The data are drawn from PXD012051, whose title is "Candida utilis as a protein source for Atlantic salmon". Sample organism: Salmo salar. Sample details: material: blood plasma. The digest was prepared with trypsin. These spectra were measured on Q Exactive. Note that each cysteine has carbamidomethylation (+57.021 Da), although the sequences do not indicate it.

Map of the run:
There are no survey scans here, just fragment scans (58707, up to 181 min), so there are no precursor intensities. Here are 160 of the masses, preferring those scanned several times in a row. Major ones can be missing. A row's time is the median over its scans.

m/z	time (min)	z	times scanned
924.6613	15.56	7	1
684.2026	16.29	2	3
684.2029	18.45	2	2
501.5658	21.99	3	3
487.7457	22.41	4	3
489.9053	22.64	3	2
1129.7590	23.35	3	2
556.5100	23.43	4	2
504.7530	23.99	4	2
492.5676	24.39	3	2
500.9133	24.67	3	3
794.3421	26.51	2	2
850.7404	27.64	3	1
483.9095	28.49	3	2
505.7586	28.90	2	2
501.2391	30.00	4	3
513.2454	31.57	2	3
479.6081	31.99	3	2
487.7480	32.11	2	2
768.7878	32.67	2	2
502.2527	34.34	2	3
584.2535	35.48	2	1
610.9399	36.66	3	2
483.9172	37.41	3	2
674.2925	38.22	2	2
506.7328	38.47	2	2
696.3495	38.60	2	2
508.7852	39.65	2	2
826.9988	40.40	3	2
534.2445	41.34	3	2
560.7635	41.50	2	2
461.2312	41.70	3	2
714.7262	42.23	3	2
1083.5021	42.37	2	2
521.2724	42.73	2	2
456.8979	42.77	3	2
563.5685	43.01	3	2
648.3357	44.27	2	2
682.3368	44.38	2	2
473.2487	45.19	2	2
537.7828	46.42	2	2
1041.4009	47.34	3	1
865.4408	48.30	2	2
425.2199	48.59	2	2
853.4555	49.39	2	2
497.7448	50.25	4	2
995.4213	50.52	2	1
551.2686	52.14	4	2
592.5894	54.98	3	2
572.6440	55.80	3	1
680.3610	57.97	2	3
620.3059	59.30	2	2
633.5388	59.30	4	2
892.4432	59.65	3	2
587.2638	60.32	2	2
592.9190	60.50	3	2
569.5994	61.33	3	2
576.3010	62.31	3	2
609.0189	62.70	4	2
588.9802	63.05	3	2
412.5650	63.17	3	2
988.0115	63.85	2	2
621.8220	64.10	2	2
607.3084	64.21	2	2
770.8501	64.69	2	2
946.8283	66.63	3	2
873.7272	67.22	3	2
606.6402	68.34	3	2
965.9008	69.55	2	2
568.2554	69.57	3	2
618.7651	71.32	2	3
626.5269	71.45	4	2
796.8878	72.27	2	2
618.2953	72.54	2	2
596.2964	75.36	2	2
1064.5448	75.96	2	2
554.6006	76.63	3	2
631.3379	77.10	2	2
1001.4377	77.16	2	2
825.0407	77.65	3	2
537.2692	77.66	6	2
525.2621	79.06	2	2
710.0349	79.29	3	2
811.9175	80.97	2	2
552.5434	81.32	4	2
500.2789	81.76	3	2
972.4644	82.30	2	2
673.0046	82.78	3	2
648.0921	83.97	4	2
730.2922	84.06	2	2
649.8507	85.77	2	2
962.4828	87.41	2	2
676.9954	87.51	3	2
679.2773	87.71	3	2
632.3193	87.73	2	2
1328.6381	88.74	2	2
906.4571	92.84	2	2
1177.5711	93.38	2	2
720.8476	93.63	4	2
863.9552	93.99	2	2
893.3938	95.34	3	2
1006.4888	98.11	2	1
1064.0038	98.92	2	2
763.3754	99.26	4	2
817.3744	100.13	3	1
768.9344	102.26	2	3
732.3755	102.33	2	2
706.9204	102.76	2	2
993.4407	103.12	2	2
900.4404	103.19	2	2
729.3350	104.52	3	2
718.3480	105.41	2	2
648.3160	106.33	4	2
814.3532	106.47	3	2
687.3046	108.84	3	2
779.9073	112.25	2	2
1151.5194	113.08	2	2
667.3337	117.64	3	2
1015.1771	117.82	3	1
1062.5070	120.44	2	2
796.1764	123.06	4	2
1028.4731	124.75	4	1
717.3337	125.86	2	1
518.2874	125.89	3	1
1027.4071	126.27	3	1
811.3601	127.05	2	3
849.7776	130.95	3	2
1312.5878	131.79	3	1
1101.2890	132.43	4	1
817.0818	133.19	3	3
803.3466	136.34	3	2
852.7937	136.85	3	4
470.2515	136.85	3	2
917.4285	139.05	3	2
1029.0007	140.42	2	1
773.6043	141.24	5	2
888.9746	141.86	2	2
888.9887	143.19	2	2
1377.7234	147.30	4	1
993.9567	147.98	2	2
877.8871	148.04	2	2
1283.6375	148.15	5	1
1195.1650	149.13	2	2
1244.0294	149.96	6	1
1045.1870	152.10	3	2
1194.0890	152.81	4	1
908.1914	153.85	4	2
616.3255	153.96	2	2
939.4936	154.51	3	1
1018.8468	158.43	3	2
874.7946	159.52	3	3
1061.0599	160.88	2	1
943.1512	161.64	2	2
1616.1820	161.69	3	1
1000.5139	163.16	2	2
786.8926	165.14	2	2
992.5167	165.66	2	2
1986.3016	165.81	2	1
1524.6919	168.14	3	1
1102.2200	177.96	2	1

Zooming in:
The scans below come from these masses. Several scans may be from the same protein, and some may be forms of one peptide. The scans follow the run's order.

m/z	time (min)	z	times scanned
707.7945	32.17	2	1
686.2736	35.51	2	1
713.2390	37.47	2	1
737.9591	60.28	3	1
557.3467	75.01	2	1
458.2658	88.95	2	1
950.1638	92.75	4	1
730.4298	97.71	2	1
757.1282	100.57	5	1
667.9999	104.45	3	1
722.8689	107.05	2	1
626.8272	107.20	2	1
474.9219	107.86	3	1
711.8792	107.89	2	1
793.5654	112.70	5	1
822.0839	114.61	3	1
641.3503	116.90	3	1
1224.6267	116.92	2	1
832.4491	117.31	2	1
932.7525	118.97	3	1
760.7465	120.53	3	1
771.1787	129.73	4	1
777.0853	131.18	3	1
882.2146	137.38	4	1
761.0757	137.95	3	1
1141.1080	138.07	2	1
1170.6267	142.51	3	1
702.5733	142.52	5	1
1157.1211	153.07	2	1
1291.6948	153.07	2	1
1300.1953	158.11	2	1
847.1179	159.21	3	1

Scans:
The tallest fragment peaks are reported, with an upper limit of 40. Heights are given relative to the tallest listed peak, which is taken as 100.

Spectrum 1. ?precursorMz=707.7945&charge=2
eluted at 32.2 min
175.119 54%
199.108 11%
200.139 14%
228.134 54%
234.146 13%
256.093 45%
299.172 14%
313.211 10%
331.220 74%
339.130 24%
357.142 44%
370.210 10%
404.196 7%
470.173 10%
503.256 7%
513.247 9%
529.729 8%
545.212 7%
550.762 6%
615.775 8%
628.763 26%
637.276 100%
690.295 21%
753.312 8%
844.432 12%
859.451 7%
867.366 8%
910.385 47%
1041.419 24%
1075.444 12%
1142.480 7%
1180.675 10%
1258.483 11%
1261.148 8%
Proposed peptide: (+26.02)-DNTMGYTCDRR
Conf.: 90%
Protein: Complement C3 (LOC106595495, A0A1S3QRL5)
Peak assignments:
175.12 → y1
256.09 → b2
313.21 → y2-H2O
331.22 → y2
339.13 → b3-H2O
357.14 → b3
470.17 → b4-H2O
529.73 → y8^2+
628.76 → y10-NH3^2+
637.28 → y10^2+
690.30 → y5-NH3
910.39 → y7-NH3
1041.42 → y8-NH3
1142.48 → y9-NH3

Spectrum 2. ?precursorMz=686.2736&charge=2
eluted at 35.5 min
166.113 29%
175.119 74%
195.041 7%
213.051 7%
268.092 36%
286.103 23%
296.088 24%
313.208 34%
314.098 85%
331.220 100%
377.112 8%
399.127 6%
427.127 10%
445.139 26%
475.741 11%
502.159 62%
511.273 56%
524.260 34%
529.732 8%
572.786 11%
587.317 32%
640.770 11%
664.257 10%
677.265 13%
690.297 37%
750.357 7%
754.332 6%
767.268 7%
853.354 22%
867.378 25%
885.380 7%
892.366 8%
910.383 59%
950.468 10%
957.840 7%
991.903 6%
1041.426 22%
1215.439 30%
Relative to scan 1, the neutral mass is about 43.04 Da lighter. The peaks in common include scan 1's y1, y2 and y8^2+. Shifted by that mass: that scan's b2 to 213.05, b3 to 314.10.
Proposed peptide: DN(-17.03)TMGYTCDRR
Conf.: 75%
Protein: Complement C3 (LOC106595495, A0A1S3QRL5), if the peptide is right
Peak assignments:
175.12 → y1
195.04 → b2-H2O
213.05 → b2
286.10 → a3
296.09 → b3-H2O
313.21 → y2-H2O
314.10 → b3
331.22 → y2
377.11 → int TCD
427.13 → b4-H2O
445.14 → b4
502.16 → b5
529.73 → y8^2+
677.27 → p-H2O^2+
690.30 → y5-NH3
853.35 → y6-NH3
910.38 → y7-NH3
1041.43 → y8-NH3

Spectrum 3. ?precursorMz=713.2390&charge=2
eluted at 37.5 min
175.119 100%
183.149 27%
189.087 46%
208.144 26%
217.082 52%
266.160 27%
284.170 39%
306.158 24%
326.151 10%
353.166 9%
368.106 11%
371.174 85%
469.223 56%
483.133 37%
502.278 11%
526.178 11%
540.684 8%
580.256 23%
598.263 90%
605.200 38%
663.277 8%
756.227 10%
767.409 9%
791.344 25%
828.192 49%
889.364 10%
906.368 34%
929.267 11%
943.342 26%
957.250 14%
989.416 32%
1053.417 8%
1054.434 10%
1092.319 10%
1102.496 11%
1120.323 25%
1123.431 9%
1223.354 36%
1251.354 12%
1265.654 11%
Proposed peptide: SEEDDDDEYMR plus a sodium ion in place of a proton (+21.982 Da), site not determined
Conf.: 90%
Protein: Complement C3 (LOC106595495, A0A1S3QRL5)
Peak assignments:
175.12 → y1
189.09 → a2
217.08 → b2
306.16 → y2
368.11 → b3
469.22 → y3
483.13 → b4
580.26 → y4-H2O
598.26 → y4
605.20 → y9^2+
943.34 → y7
957.25 → b8
1092.32 → a9
1120.32 → b9
1223.35 → a10
1251.35 → b10

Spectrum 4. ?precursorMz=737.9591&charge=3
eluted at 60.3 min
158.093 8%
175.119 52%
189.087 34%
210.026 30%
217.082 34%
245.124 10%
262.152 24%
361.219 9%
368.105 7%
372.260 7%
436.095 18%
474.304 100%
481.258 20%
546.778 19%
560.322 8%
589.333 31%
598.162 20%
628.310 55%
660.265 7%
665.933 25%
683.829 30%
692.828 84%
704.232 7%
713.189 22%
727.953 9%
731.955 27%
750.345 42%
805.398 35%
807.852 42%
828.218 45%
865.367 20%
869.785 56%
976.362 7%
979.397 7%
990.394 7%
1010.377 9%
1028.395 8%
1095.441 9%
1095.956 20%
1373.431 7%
Against scan 3, this peptide measures about 786.39 Da heavier. The peaks in common include that scan's b2, b3 and y1.
Proposed peptide: SEEDDDDEYMRSEDIVSR with a sodium ion in place of a proton (+21.982 Da) (unlocalised)
Conf.: 90%
Protein: Complement C3 (LOC106595495, A0A1S3QRL5)
Peak assignments:
158.09 → y1-NH3
175.12 → y1
189.09 → a2
217.08 → b2
245.12 → y2-NH3
262.15 → y2
361.22 → y3
368.11 → b3
474.30 → y4
481.26 → y8^2+
546.78 → y9^2+
589.33 → y5
598.16 → b5
628.31 → y10^2+
665.93 → y16^3+
683.83 → y11-H2O^2+
692.83 → y11^2+
704.23 → b11^2+
713.19 → b6
731.96 → p-H2O^3+
750.35 → y12^2+
805.40 → y7
807.85 → y13^2+
828.22 → b7
865.37 → y14^2+
869.79 → b14^2+
1010.38 → b17-H2O^2+

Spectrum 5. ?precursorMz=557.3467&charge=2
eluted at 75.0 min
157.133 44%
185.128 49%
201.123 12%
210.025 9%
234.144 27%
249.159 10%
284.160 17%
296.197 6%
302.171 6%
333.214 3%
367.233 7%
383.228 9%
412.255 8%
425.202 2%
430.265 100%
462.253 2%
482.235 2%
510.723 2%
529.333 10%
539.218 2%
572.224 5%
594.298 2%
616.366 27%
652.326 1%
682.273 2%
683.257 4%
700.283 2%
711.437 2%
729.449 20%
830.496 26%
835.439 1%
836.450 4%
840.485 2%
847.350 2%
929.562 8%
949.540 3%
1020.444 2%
Proposed peptide: ALVTLSVPVSK
Conf.: 99%
Protein: Complement C3 (LOC106595495, A0A1S3QRL5)
Peak assignments:
157.13 → a2
185.13 → b2
201.12 → int VT
234.14 → y2
284.16 → int SVP
296.20 → int VPV
302.17 → int TLS
333.21 → y3
367.23 → b4-H2O
383.23 → int SVPV
412.26 → y4-H2O
430.27 → y4
529.33 → y5
616.37 → y6
711.44 → y7-H2O
729.45 → y7
830.50 → y8
929.56 → y9

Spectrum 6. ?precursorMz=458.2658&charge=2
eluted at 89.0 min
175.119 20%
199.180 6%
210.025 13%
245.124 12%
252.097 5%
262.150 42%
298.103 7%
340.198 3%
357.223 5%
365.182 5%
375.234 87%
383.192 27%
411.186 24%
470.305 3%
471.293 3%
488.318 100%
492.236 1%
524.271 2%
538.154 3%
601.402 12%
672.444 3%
Proposed peptide: QDALLLSR
Conf.: 99%
Protein: Complement C3 (LOC106595495, A0A1S3QRL5)
Peak assignments:
175.12 → y1
245.12 → y2-NH3
262.15 → y2
298.10 → b3-NH3
357.22 → y3-H2O
375.23 → y3
411.19 → b4-NH3
470.31 → y4-H2O
471.29 → y4-NH3
488.32 → y4
524.27 → b5-NH3
601.40 → y5
672.44 → y6

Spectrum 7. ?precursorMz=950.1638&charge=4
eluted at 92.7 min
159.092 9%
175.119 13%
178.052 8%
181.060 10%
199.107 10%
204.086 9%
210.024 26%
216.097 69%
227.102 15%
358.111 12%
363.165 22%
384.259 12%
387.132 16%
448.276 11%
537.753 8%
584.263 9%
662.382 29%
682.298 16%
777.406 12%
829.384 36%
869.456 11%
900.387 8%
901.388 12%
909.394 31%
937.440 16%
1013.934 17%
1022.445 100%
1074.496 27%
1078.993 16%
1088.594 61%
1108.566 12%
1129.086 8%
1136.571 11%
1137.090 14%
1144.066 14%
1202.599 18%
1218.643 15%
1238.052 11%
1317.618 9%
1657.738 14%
Proposed peptide: SQFPESWM(+15.99)WEDTTLPECPDQDKHCDSTSVIR
Conf.: 90%
Protein: Complement C3 (LOC106595495, A0A1S3QRL5)
Peak assignments:
159.09 → imm(W)
175.12 → y1
199.11 → int PE-CO
216.10 → b2
227.10 → int PE
363.17 → b3
387.13 → int PEC
537.75 → y9^2+
584.26 → int PDQDK
662.38 → y6
777.41 → y7
829.38 → y14^2+
900.39 → y15-H2O^2+
909.39 → y15^2+
937.44 → y8
1013.93 → y17-NH3^2+
1022.45 → y17^2+
1074.50 → y9
1078.99 → y18^2+
1202.60 → y10
1317.62 → y11
1657.74 → y14

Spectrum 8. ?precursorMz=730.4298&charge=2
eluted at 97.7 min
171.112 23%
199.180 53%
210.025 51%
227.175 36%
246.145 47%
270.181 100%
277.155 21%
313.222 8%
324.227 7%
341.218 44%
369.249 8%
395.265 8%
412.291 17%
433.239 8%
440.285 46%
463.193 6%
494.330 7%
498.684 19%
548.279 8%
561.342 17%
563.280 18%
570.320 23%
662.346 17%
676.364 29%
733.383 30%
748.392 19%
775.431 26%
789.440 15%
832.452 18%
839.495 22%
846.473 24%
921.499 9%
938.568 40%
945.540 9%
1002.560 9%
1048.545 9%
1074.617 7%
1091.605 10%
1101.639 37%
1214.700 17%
Proposed peptide: VGLVAVDKGVYILN
Conf.: 99%
Protein: Complement C3 (LOC106595495, A0A1S3QRL5)
Peak assignments:
246.15 → y2
270.18 → b3
341.22 → y3-H2O
369.25 → b4
412.29 → a5
440.29 → b5
789.44 → y7-NH3
839.50 → b9
921.50 → y8
938.57 → b10
1002.56 → y9-H2O
1091.61 → y10
1101.64 → b11
1214.70 → b12

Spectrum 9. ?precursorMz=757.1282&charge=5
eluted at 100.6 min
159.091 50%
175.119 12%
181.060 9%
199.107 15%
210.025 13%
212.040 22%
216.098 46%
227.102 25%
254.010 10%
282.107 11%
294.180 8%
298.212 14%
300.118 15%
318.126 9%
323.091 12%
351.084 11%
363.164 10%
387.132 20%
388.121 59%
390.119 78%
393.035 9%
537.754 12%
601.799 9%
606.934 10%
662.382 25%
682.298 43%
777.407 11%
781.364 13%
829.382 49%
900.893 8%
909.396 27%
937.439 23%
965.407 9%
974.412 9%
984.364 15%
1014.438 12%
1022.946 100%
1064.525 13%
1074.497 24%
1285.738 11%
Compared with scan 7, this peptide measures about 16.02 Da lighter. Recurring here: scan 7's y1, y6, y7, y8, y9, y9^2+, y14^2+ and y15^2+.
Proposed peptide: SQFPESWMWEDTTLPECPDQDKHCDSTSVIR
Conf.: 90%
Protein: Complement C3 (LOC106595495, A0A1S3QRL5)
Peak assignments:
159.09 → imm(W)
175.12 → y1
216.10 → b2
300.12 → int DTT-H2O
318.13 → int DTT
363.16 → b3
387.13 → int PEC
537.75 → y9^2+
601.80 → y10^2+
662.38 → y6
777.41 → y7
829.38 → y14^2+
909.40 → y15^2+
937.44 → y8
965.41 → y16-NH3^2+
1074.50 → y9

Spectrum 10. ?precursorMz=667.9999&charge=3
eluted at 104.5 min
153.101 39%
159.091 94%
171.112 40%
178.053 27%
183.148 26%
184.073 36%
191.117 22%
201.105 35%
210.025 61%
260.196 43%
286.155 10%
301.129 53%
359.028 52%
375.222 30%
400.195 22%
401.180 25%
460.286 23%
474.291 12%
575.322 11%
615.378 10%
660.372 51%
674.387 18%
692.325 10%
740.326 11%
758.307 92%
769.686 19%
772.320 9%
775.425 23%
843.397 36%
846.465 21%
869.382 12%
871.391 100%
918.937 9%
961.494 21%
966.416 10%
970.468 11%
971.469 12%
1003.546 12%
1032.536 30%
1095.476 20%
Proposed peptide: YHVGADDLVADSVWVDIK
Conf.: 99%
Protein: Complement C3 (LOC106595495, A0A1S3QRL5)
Peak assignments:
159.09 → imm(W)
171.11 → int VA
260.20 → y2
286.16 → int VW
301.13 → b2
375.22 → y3
400.20 → b3
401.18 → int WVD
474.29 → y4
660.37 → y5
758.31 → b7
843.40 → a8
846.47 → y7
871.39 → b8
961.49 → y8
970.47 → b9
971.47 → b9 isotope
1032.54 → y9

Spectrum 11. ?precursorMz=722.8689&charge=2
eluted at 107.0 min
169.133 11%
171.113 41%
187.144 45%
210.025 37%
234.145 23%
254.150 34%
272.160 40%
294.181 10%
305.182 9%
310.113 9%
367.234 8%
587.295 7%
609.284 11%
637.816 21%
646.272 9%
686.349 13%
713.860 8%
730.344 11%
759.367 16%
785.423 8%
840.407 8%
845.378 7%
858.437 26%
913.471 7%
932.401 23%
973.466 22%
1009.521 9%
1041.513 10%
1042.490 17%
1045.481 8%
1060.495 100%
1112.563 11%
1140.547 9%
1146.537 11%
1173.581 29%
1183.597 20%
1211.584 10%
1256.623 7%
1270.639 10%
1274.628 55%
Proposed peptide: unassigned

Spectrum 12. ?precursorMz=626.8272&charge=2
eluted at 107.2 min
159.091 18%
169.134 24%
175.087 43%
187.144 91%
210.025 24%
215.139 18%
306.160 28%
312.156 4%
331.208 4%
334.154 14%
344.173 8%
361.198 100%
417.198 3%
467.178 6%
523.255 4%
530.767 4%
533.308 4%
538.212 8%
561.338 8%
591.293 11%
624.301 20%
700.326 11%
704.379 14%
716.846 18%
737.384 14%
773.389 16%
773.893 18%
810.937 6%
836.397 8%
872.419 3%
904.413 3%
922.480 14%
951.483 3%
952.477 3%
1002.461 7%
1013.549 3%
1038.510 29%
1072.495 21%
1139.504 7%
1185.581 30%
Proposed peptide: TISDVITSMASK
Conf.: 99%
Protein: Complement C3 (LOC106595495, A0A1S3QRL5)
Peak assignments:
187.14 → a2
215.14 → b2
417.20 → b4
523.26 → y5
624.30 → y6
737.38 → y7
951.48 → y9
1038.51 → y10

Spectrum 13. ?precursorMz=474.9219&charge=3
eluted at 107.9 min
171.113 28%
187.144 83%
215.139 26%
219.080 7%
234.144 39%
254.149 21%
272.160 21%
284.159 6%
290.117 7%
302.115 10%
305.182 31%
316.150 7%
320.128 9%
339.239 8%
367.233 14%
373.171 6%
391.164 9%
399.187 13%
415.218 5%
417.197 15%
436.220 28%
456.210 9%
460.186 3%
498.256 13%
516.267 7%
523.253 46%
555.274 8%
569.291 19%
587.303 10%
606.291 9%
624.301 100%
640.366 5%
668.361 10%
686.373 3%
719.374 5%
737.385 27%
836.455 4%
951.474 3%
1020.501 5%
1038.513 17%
Against scan 12, the neutral mass is about 170.10 Da heavier. The peaks in common include scan 12's y5, y6, y7, y9 and y10. Shifted by that mass: scan 12's b4 to 587.30 (b6 here).
Proposed peptide: AVTISDVITSMASK
Conf.: 99%
Protein: Complement C3 (LOC106595495, A0A1S3QRL5)
Peak assignments:
171.11 → b2
187.14 → int TI-CO
215.14 → int TI
219.08 → int SM
234.14 → y2
254.15 → b3-H2O
272.16 → b3
290.12 → int SMA
302.12 → int TSM-H2O
305.18 → y3
316.15 → int ISD
320.13 → int TSM
367.23 → b4-H2O
391.16 → int TSMA
415.22 → int ISDV
417.20 → int TISD
436.22 → y4
523.25 → y5
569.29 → b6-H2O
587.30 → b6
606.29 → y6-H2O
624.30 → y6
668.36 → b7-H2O
686.37 → b7
719.37 → y7-H2O
737.39 → y7
836.46 → y8
951.47 → y9
1020.50 → y10-H2O
1038.51 → y10

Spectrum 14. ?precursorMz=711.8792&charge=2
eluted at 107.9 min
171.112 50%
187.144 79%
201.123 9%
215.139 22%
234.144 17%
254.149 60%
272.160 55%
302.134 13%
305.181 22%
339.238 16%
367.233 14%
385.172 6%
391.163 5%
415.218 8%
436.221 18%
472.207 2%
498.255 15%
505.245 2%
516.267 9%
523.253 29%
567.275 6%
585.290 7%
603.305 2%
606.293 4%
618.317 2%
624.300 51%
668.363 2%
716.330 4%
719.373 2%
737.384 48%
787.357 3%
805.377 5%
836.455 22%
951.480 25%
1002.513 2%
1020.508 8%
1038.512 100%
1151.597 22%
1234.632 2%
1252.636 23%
Same neutral mass as scan 13, in a different charge state and at about the same time. Shared peaks include scan 13's y3, y4, y5, y6, y7, y8, y9 and y10.
Proposed peptide: AVTISDVITSMASK
Conf.: 99%
Protein: Complement C3 (LOC106595495, A0A1S3QRL5)
Peak assignments:
171.11 → b2
187.14 → int TI-CO
201.12 → int VT
215.14 → int TI
234.14 → y2
254.15 → b3-H2O
272.16 → b3
302.13 → int SDV
305.18 → y3
367.23 → b4-H2O
391.16 → int TSMA
415.22 → int ISDV
436.22 → y4
505.25 → y5-H2O
523.25 → y5
606.29 → y6-H2O
618.32 → y12-NH3^2+
624.30 → y6
668.36 → b7-H2O
719.37 → y7-H2O
737.38 → y7
836.46 → y8
951.48 → y9
1020.51 → y10-H2O
1038.51 → y10
1151.60 → y11
1234.63 → y12-H2O
1252.64 → y12

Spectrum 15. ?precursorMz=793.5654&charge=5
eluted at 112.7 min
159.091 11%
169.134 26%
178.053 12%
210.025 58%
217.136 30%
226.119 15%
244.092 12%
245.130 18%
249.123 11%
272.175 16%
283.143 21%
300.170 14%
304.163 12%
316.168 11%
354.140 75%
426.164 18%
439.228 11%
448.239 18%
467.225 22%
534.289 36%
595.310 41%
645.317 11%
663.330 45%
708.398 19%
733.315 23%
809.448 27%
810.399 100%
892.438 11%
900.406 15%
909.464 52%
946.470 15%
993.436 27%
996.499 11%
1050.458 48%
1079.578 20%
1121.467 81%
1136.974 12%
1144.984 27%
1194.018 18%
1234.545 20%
Proposed peptide: IWDTIEKHDTGCTAGGGADNMGVFYDAGLVFETNTAK selected as M+2
Conf.: 90%
Protein: Complement C3 (LOC106595495, A0A1S3QRL5)
Peak assignments:
159.09 → imm(W)
244.09 → int GAD
272.18 → a2
300.17 → b2
304.16 → int GVF
354.14 → int HDT
426.16 → int FYD
467.23 → int GVFY
534.29 → y5
645.32 → y6-H2O
663.33 → y6
810.40 → y7
892.44 → y8-NH3
900.41 → b17^2+
909.46 → y8
993.44 → b19^2+
1050.46 → b20^2+
1079.58 → y10
1194.02 → b23^2+

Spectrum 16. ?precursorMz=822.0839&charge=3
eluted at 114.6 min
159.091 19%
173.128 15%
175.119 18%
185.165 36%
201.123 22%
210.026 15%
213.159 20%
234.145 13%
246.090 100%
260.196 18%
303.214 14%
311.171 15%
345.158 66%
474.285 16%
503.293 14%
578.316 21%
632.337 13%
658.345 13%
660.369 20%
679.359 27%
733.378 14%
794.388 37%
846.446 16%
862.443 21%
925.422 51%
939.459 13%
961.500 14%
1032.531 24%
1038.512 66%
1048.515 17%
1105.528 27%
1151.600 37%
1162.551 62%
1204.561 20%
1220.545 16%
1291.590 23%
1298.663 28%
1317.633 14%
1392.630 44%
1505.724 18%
Proposed peptide: IVAYYH(+15.99)VGADDLVADSVWVDIK
Conf.: 35%
Protein: Complement C3 (LOC106595495, A0A1S3QRL5), if the peptide is right
Peak assignments:
159.09 → imm(W)
185.17 → a2
213.16 → b2
260.20 → y2
660.37 → y5
862.44 → b7
961.50 → y8
1032.53 → y9
1105.53 → b10
1220.55 → b11

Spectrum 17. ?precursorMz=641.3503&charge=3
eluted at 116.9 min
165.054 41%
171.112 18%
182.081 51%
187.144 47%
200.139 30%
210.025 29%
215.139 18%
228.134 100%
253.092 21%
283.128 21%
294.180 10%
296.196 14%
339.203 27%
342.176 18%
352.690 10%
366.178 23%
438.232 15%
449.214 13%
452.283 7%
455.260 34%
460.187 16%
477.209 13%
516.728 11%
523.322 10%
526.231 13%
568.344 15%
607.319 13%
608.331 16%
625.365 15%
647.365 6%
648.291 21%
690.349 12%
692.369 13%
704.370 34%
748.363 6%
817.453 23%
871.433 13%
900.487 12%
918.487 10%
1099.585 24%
Proposed peptide: INLNLGPTPIQIHDLTY
Conf.: 99%
Protein: Complement C3 (LOC106595495, A0A1S3QRL5)
Peak assignments:
171.11 → int LG
182.08 → y1
187.14 → int LT-CO
200.14 → a2
215.14 → int LT
228.13 → b2
253.09 → int HD
283.13 → y2
339.20 → int PIQ
342.18 → int NLN
366.18 → int IHD
438.23 → b4-NH3
452.28 → int PIQI
455.26 → b4
568.34 → b5
625.37 → b6
648.29 → y5
704.37 → int PIQIHD
871.43 → y7-H2O
1099.59 → y9

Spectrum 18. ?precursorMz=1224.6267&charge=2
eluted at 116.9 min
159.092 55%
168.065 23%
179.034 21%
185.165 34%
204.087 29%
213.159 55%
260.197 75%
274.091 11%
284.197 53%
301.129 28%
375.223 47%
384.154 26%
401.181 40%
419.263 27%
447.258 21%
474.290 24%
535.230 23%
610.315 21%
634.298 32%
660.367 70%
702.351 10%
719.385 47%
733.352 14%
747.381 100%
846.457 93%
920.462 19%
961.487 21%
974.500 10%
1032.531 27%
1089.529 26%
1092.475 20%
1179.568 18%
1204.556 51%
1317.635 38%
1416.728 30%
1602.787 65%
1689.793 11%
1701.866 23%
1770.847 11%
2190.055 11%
Compared with scan 10, the neutral mass is about 446.26 Da heavier. The peaks in common include scan 10's y2, y3, y4, y5, y8 and y9. Shifted by that mass: that scan's b2 to 747.38 (b6 here), b3 to 846.46 (b7 here), b7 to 1204.56 (b11 here), b8 to 1317.64 (b12 here), b9 to 1416.73 (b13 here).
Proposed peptide: IVAYYHVGADDLVADSVWVDIK
Conf.: 99%
Protein: Complement C3 (LOC106595495, A0A1S3QRL5)
Peak assignments:
159.09 → imm(W)
185.17 → a2
213.16 → b2
260.20 → y2
284.20 → b3
301.13 → int YH
375.22 → y3
401.18 → int WVD
419.26 → a4
447.26 → b4
474.29 → y4
535.23 → int AYYH
610.32 → b5
660.37 → y5
719.39 → a6
747.38 → b6
846.46 → b7
961.49 → y8
974.50 → b9
1032.53 → y9
1089.53 → b10
1204.56 → b11
1317.64 → b12
1416.73 → b13
1602.79 → b15
1689.79 → b16
1701.87 → y16
1770.85 → b17-H2O

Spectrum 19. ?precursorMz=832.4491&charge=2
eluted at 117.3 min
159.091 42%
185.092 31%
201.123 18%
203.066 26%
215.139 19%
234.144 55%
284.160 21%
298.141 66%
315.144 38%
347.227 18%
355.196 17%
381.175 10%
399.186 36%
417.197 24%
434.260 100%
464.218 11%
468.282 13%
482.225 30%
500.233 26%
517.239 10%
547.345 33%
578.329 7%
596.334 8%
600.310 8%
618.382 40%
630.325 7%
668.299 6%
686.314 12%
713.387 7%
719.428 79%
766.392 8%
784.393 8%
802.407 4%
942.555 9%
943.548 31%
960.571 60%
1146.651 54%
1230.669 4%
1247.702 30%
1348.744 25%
Proposed peptide: DSITTWQITAISLSK
Conf.: 99%
Protein: Complement C3 (LOC106595495, A0A1S3QRL5)
Peak assignments:
159.09 → imm(W)
201.12 → int SI
203.07 → b2
215.14 → int IT
234.14 → y2
298.14 → b3-H2O
315.14 → int WQ
347.23 → y3
399.19 → b4-H2O
417.20 → b4
434.26 → y4
500.23 → b5-H2O
517.24 → int TTWQ
547.35 → y5
618.38 → y6
686.31 → b6-H2O
719.43 → y7
942.56 → y9-H2O
943.55 → y9-NH3
960.57 → y9
1146.65 → y10
1230.67 → y11-NH3
1247.70 → y11
1348.74 → y12

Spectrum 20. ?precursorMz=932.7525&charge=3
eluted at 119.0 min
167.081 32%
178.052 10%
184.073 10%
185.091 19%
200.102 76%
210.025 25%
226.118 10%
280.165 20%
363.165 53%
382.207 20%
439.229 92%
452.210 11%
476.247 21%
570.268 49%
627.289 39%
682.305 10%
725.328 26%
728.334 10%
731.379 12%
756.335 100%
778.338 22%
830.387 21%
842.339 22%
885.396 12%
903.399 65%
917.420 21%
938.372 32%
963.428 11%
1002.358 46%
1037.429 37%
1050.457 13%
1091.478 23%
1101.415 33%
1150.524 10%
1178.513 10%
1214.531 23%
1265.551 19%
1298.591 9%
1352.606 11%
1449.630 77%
Proposed peptide: AQYITDGDVCIQAFLVCCTEM(+15.99)ASK
Conf.: 65%
Runners-up: AQYITDGEVCVQAFLVCCTEM(+15.99)ASK (20%)
More than one peptide fits the precursor and some of the fragments.
Protein: Complement C3 (LOC106595495, A0A1S3QRL5), if the peptide is right
Peak assignments (first sequence):
200.10 → b2
363.17 → b3
452.21 → y4
476.25 → b4
682.31 → y6
778.34 → y7-CH4SO
842.34 → y7
885.40 → y15-CH4SO^2+
917.42 → y15^2+
938.37 → y8-CH4SO
963.43 → b9
1002.36 → y8
1037.43 → y9-CH4SO
1150.52 → y10-CH4SO
1214.53 → y10

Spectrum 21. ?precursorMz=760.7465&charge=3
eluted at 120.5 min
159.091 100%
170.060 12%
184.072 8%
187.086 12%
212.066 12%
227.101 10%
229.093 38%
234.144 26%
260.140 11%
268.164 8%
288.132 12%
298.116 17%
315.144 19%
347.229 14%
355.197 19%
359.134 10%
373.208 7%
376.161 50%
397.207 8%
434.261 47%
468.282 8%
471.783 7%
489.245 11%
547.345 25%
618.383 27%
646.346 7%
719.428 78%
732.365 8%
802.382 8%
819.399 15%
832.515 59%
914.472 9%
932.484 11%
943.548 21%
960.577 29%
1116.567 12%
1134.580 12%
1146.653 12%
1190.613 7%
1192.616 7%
Against scan 19, the neutral mass is about 616.33 Da heavier. Shared peaks include scan 19's y2, y3, y4, y5, y6, y7, y9 and y10. Moved by the same mass: that scan's b2 to 819.40 (b7 here).
Proposed peptide: NNFLKDSITTWQITAISLSK
Conf.: 99%
Protein: Complement C3 (LOC106595495, A0A1S3QRL5)
Peak assignments:
159.09 → imm(W)
212.07 → b2-NH3
229.09 → b2
234.14 → y2
260.14 → int TW-CO
288.13 → int TW
315.14 → int WQ
347.23 → y3
359.13 → b3-NH3
373.21 → int TAIS
376.16 → b3
434.26 → y4
471.78 → y9-H2O^2+
489.25 → b4
547.35 → y5
618.38 → y6
719.43 → y7
732.37 → b6
802.38 → b7-NH3
819.40 → b7
832.52 → y8
914.47 → b8-H2O
932.48 → b8
943.55 → y9-NH3
960.58 → y9
1116.57 → b10-H2O
1134.58 → b10
1146.65 → y10

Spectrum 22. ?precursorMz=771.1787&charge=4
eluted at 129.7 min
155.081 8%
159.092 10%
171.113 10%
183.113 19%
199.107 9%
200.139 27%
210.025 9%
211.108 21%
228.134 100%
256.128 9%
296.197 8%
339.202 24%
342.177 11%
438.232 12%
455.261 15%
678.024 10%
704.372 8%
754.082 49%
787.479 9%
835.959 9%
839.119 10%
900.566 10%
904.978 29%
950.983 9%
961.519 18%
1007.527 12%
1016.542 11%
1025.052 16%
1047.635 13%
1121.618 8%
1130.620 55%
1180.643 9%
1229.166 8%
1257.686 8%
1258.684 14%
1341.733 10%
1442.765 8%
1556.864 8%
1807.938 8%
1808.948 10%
Relative to scan 17, the neutral mass is about 1159.66 Da heavier. Shared peaks include scan 17's b2 and b4. Moved by the same mass: scan 17's y1 to 1341.73 (y11 here), y2 to 1442.77 (y12 here), y5 to 1807.94 (y15 here).
Proposed peptide: INLNLGPTPIQIHDLTYMFLSRGQLVK
Conf.: 99%
Protein: Complement C3 (LOC106595495, A0A1S3QRL5)
Peak assignments:
155.08 → int GP
171.11 → int LG
199.11 → int PT
200.14 → a2
211.11 → b2-NH3
228.13 → b2
256.13 → int GPT
339.20 → int PIQ
342.18 → int NLN
438.23 → b4-NH3
455.26 → b4
704.37 → int PIQIHD
787.48 → y7
835.96 → y14^2+
900.57 → y8
1016.54 → y17-NH3^2+
1025.05 → y17^2+
1047.64 → y9
1121.62 → y19-NH3^2+
1180.64 → y20^2+
1229.17 → y21^2+
1257.69 → y22^2+
1341.73 → y11
1442.77 → y12
1807.94 → y15
1808.95 → y15 isotope

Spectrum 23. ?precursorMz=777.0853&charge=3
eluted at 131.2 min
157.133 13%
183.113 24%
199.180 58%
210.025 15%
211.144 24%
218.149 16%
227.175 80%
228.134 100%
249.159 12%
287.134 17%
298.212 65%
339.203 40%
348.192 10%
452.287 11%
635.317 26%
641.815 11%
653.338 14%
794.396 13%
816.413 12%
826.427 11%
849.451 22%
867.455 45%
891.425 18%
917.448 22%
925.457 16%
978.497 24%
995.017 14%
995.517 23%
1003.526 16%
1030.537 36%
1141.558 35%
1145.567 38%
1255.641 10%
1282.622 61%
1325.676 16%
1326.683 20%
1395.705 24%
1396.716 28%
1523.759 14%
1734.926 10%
Proposed peptide: LNLGPTPIQIHDLTYMFLSR
Conf.: 99%
Protein: Complement C3 (LOC106595495, A0A1S3QRL5)
Peak assignments:
228.13 → b2
339.20 → int PIQ
348.19 → int FLS
452.29 → int PIQI
641.82 → y10^2+
653.34 → y5
816.41 → y6
867.46 → y14^2+
917.45 → y7
995.02 → y17^2+
995.52 → y17^2+ isotope
1030.54 → y8
1145.57 → y9
1282.62 → y10
1395.71 → y11
1396.72 → y11 isotope
1523.76 → y12

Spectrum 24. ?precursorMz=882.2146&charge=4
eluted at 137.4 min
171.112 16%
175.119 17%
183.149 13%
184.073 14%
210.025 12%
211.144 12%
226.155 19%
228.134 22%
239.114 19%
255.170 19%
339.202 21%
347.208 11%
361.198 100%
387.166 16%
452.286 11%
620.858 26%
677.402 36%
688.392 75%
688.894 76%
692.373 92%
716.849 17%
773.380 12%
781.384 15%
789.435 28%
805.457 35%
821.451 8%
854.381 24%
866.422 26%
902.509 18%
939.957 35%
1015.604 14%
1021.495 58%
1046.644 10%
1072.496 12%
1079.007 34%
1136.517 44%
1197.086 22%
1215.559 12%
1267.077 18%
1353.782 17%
Proposed peptide: THGICVADPFEM(+15.99)IVLKEFFIDLKLPYSAVR selected as M+1
Conf.: 55%
Protein: Complement C3 (LOC106595495, A0A1S3QRL5), if the peptide is right
Peak assignments:
175.12 → y1
239.11 → b2
692.37 → y6
805.46 → y7
854.38 → b8
1046.64 → y9

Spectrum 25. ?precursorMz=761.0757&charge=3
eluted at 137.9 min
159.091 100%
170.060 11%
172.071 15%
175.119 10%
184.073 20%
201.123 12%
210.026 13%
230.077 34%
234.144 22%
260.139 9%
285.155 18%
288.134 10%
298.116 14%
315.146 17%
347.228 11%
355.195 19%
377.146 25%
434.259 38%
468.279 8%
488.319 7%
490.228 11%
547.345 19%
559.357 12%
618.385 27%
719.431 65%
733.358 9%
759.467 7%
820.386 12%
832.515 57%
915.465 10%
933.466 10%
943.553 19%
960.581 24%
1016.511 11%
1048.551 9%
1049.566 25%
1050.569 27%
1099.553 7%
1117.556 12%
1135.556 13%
Against scan 21, this peptide measures about 0.99 Da heavier. Recurring here: that scan's y2, y3, y4, y5, y6, y7, y8 and y9. Shifted by that mass: that scan's b2 to 230.08, b3 to 377.15, b4 to 490.23, b6 to 733.36, b7 to 820.39.
Proposed peptide: N(+0.98)NFLKDSITTWQITAISLSK
Conf.: 80%
Runners-up: NN(+0.98)FLKDSITTWQITAISLSK (20%)
Same sequence; the site is what is uncertain.
Protein: Complement C3 (LOC106595495, A0A1S3QRL5)
Peak assignments (first sequence):
159.09 → imm(W)
201.12 → int SI
230.08 → b2
234.14 → y2
260.14 → int TW-CO
288.13 → int TW
315.15 → int WQ
347.23 → y3
377.15 → b3
434.26 → y4
490.23 → b4
547.35 → y5
618.39 → y6
719.43 → y7
733.36 → b6
820.39 → b7
832.52 → y8
915.47 → b8-H2O
933.47 → b8
943.55 → y9-NH3
960.58 → y9
1016.51 → b9-H2O
1117.56 → b10-H2O
1135.56 → b10

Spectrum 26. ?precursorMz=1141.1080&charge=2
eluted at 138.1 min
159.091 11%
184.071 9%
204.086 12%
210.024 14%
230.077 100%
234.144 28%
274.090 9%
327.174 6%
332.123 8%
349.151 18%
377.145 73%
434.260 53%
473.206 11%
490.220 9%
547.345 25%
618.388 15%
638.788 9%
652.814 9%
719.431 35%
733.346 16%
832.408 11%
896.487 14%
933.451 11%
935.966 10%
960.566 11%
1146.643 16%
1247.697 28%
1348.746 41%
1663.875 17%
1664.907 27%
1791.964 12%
Compared with scan 21, the neutral mass is about 0.98 Da heavier. Shared peaks include that scan's y2, y4, y5, y6, y7, y9 and y10. Moved by the same mass: scan 21's b2 to 230.08, b3 to 377.15, b4 to 490.22, b6 to 733.35, b8 to 933.45.
Proposed peptide: N(+0.98)NFLKDSITTWQITAISLSK
Conf.: 50%
Runners-up: NN(+0.98)FLKDSITTWQITAISLSK (45%)
Same sequence; the site is what is uncertain.
Protein: Complement C3 (LOC106595495, A0A1S3QRL5)
Peak assignments (first sequence):
159.09 → imm(W)
230.08 → b2
234.14 → y2
349.15 → a3
377.15 → b3
434.26 → y4
473.21 → b4-NH3
490.22 → b4
547.35 → y5
618.39 → y6
652.81 → b11-NH3^2+
719.43 → y7
733.35 → b6
832.41 → b14^2+
896.49 → y16^2+
933.45 → b8
960.57 → y9
1146.64 → y10
1247.70 → y11
1348.75 → y12
1663.88 → y15
1791.96 → y16

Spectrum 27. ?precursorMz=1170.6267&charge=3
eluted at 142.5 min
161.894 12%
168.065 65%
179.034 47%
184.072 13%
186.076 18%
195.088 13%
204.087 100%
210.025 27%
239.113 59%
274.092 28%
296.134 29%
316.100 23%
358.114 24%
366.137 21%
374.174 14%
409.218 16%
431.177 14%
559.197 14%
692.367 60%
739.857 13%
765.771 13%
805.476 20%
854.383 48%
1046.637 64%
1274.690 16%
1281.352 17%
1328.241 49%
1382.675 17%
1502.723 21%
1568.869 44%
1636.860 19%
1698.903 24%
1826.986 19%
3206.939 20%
Proposed peptide: THGICVADPFEMIVLKEFFIDLKLPYSAVR selected as M+1
Conf.: 60%
Protein: Complement C3 (LOC106595495, A0A1S3QRL5), if the peptide is right
Peak assignments:
239.11 → b2
296.13 → b3
374.17 → int EMI
409.22 → b4
692.37 → y6
854.38 → b8
1046.64 → y9
1328.24 → y22^2+
1568.87 → y13

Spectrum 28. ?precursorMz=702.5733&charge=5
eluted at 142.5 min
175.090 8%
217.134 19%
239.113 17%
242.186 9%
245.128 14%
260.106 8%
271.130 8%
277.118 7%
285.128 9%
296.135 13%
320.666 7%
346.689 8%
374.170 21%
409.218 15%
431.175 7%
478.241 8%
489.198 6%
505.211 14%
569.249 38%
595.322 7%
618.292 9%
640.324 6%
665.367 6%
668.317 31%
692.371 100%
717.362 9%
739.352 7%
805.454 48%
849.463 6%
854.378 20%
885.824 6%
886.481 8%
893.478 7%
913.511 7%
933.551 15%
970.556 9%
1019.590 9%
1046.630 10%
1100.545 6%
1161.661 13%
Proposed peptide: THGICVADPFEMIVLKEFFIDLKLPYSAVR
Conf.: 99%
Protein: Complement C3 (LOC106595495, A0A1S3QRL5)
Peak assignments:
217.13 → int PF-CO
239.11 → b2
242.19 → int LK
245.13 → int PF
260.11 → int CV
277.12 → int FE
285.13 → b5^2+
296.14 → b3
346.69 → y6^2+
374.17 → int PFE
409.22 → b4
489.20 → int DPFE
505.21 → int PFEM
569.25 → b5
595.32 → y5
618.29 → int PFEMI
640.32 → a6
668.32 → b6
692.37 → y6
717.36 → int PFEMIV
739.35 → b7
805.45 → y7
849.46 → y14^2+
854.38 → b8
885.82 → y22^3+
913.51 → y15^2+
933.55 → y8
1019.59 → y17^2+
1046.63 → y9
1161.66 → y10

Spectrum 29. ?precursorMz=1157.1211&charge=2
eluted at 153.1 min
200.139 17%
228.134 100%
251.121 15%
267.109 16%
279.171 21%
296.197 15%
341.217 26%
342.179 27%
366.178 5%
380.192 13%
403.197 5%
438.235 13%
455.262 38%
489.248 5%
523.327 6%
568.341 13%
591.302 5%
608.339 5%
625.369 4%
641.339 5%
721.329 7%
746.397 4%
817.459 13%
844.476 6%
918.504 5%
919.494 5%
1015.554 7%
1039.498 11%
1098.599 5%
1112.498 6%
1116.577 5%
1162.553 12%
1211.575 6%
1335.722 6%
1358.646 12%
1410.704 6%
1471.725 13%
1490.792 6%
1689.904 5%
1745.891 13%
Compared with scan 17, this peptide measures about 391.20 Da heavier. Recurring here: that scan's b2, b4, b5 and b6. Moved by the same mass: that scan's y5 to 1039.50 (y8 here), y9 to 1490.79 (y12 here).
Proposed peptide: INLNLGPTPIQIHDLTYMFL
Conf.: 90%
Protein: Complement C3 (LOC106595495, A0A1S3QRL5)
Peak assignments:
200.14 → a2
228.13 → b2
279.17 → y2
341.22 → b3
342.18 → int NLN
366.18 → int IHD
438.24 → b4-NH3
455.26 → b4
568.34 → b5
608.34 → b6-NH3
625.37 → b6
1039.50 → y8
1490.79 → y12
1745.89 → y15

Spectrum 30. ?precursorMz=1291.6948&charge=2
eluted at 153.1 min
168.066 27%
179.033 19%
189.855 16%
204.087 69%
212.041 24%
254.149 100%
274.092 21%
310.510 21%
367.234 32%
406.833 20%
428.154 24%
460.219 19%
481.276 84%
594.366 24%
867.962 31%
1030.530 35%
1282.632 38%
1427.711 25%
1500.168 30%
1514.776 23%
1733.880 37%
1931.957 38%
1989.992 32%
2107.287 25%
Proposed peptide: (+26.02)-INLNLGPTPIQIHDLTYMFLSR
Conf.: 40%
Protein: Complement C3 (LOC106595495, A0A1S3QRL5), if the peptide is right
Peak assignments:
254.15 → b2
367.23 → b3
481.28 → b4
594.37 → b5
1030.53 → y8
1282.63 → y10
1733.88 → y14

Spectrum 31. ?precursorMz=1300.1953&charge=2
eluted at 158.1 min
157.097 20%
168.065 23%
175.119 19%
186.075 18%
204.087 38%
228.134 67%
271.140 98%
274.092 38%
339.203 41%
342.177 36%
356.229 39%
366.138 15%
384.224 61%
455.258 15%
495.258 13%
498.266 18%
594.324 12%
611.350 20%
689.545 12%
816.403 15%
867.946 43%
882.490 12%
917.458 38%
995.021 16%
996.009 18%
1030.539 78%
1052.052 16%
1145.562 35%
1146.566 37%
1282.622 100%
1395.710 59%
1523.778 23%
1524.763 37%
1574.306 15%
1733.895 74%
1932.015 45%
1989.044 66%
Compared with scan 23, this peptide measures about 270.14 Da heavier. Recurring here: scan 23's y6, y7, y8, y9, y10, y11, y12 and y17^2+. Shifted by that mass: that scan's b2 to 498.27 (b4 here).
Proposed peptide: (+43.01)-INLNLGPTPIQIHDLTYMFLSR
Conf.: 85%
Protein: Complement C3 (LOC106595495, A0A1S3QRL5)
Peak assignments:
157.10 → b1
175.12 → y1
228.13 → int NL
271.14 → b2
339.20 → int PIQ
342.18 → int NLN
356.23 → a3
384.22 → b3
455.26 → int NLNL
498.27 → b4
594.32 → b5-NH3
611.35 → b5
816.40 → y6
917.46 → y7
995.02 → y17^2+
1030.54 → y8
1145.56 → y9
1146.57 → y9 isotope
1282.62 → y10
1395.71 → y11
1523.78 → y12
1733.90 → y14
1932.02 → y16
1989.04 → y17

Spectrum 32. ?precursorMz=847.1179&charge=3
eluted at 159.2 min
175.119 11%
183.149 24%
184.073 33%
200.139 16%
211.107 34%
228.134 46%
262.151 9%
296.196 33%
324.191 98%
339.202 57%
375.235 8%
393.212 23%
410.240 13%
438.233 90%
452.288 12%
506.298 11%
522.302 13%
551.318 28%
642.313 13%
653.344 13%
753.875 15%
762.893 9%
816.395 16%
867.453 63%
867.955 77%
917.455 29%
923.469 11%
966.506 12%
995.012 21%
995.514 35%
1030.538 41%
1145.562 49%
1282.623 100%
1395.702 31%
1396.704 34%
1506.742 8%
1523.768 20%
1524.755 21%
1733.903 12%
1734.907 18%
Proposed peptide: INLN(-17.03)LGPTPIQIHDLTYMFLSR
Conf.: 40%
Runners-up: IN(-17.03)LNLGPTPIQIHDLTYMFLSR (20%)
Same sequence; the site is what is uncertain.
Protein: Complement C3 (LOC106595495, A0A1S3QRL5), if the peptide is right
Peak assignments (first sequence):
175.12 → y1
200.14 → a2
211.11 → b2-NH3
228.13 → b2
262.15 → y2
324.19 → b3-NH3
339.20 → int PIQ
375.24 → y3
410.24 → a4
438.23 → b4
452.29 → int PIQI
522.30 → y4
551.32 → b5
653.34 → y5
753.88 → y12-NH3^2+
867.45 → y14^2+
867.96 → y14^2+ isotope
917.46 → y7
966.51 → y16^2+
995.01 → y17^2+
995.51 → y17^2+ isotope
1030.54 → y8
1145.56 → y9
1282.62 → y10
1395.70 → y11
1396.70 → y11 isotope
1506.74 → y12-NH3
1523.77 → y12
1733.90 → y14
1734.91 → y14 isotope

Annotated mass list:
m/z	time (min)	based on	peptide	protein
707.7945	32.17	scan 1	(+26.02)-DNTMGYTCDRR	Complement C3 (A0A1S3QRL5)
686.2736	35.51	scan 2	DN(-17.03)TMGYTCDRR (uncertain)	Complement C3 (A0A1S3QRL5), if the peptide is right
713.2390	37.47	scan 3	SEEDDDDEYMR + a sodium ion in place of a proton (+21.982 Da) (site open)	Complement C3 (A0A1S3QRL5)
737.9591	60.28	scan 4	SEEDDDDEYMRSEDIVSR plus a sodium ion in place of a proton (+21.982 Da), site not determined	Complement C3 (A0A1S3QRL5)
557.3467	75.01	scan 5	ALVTLSVPVSK	Complement C3 (A0A1S3QRL5)
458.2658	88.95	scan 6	QDALLLSR	Complement C3 (A0A1S3QRL5)
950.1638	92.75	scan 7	SQFPESWM(+15.99)WEDTTLPECPDQDKHCDSTSVIR	Complement C3 (A0A1S3QRL5)
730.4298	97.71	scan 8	VGLVAVDKGVYILN	Complement C3 (A0A1S3QRL5)
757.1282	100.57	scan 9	SQFPESWMWEDTTLPECPDQDKHCDSTSVIR	Complement C3 (A0A1S3QRL5)
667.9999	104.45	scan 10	YHVGADDLVADSVWVDIK	Complement C3 (A0A1S3QRL5)
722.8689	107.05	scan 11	no label	-
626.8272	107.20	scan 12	TISDVITSMASK	Complement C3 (A0A1S3QRL5)
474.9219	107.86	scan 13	AVTISDVITSMASK	Complement C3 (A0A1S3QRL5)
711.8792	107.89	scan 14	AVTISDVITSMASK	Complement C3 (A0A1S3QRL5)
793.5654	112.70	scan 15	IWDTIEKHDTGCTAGGGADNMGVFYDAGLVFETNTAK selected as M+2	Complement C3 (A0A1S3QRL5)
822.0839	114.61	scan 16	IVAYYH(+15.99)VGADDLVADSVWVDIK (only a guess)	Complement C3 (A0A1S3QRL5), if the peptide is right
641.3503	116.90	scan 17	INLNLGPTPIQIHDLTY	Complement C3 (A0A1S3QRL5)
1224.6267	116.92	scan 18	IVAYYHVGADDLVADSVWVDIK	Complement C3 (A0A1S3QRL5)
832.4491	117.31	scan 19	DSITTWQITAISLSK	Complement C3 (A0A1S3QRL5)
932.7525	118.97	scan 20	AQYITDGDVCIQAFLVCCTEM(+15.99)ASK (uncertain)	Complement C3 (A0A1S3QRL5), if the peptide is right
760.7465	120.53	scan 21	NNFLKDSITTWQITAISLSK	Complement C3 (A0A1S3QRL5)
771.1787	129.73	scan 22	INLNLGPTPIQIHDLTYMFLSRGQLVK	Complement C3 (A0A1S3QRL5)
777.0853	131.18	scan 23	LNLGPTPIQIHDLTYMFLSR	Complement C3 (A0A1S3QRL5)
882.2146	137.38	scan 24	THGICVADPFEM(+15.99)IVLKEFFIDLKLPYSAVR selected as M+1 (uncertain)	Complement C3 (A0A1S3QRL5), if the peptide is right
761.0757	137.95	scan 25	N(+0.98)NFLKDSITTWQITAISLSK (site uncertain)	Complement C3 (A0A1S3QRL5)
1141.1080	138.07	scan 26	N(+0.98)NFLKDSITTWQITAISLSK (site uncertain)	Complement C3 (A0A1S3QRL5)
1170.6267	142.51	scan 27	THGICVADPFEMIVLKEFFIDLKLPYSAVR selected as M+1 (uncertain)	Complement C3 (A0A1S3QRL5), if the peptide is right
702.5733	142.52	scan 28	THGICVADPFEMIVLKEFFIDLKLPYSAVR	Complement C3 (A0A1S3QRL5)
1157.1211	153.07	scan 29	INLNLGPTPIQIHDLTYMFL	Complement C3 (A0A1S3QRL5)
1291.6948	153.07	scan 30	(+26.02)-INLNLGPTPIQIHDLTYMFLSR (only a guess)	Complement C3 (A0A1S3QRL5), if the peptide is right
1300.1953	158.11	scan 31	(+43.01)-INLNLGPTPIQIHDLTYMFLSR	Complement C3 (A0A1S3QRL5)
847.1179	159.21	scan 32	INLN(-17.03)LGPTPIQIHDLTYMFLSR (only a guess)	Complement C3 (A0A1S3QRL5), if the peptide is right

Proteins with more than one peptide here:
- Scans 1, 3, 4, 5, 6, 7, 8, 9, 10, 12, 13, 14, 15, 17, 18, 19, 21, 22, 23, 25, 26, 28, 29 and 31: 20 peptides of Complement C3 (LOC106595495, A0A1S3QRL5). These scans cover residues 483-509, 519-529, 537-558, 594-607, 617-653, 672-685, 700-710 and 740-846 of its 1664 residues. Scans 2, 16, 20, 24, 27, 30 and 32 may belong here too.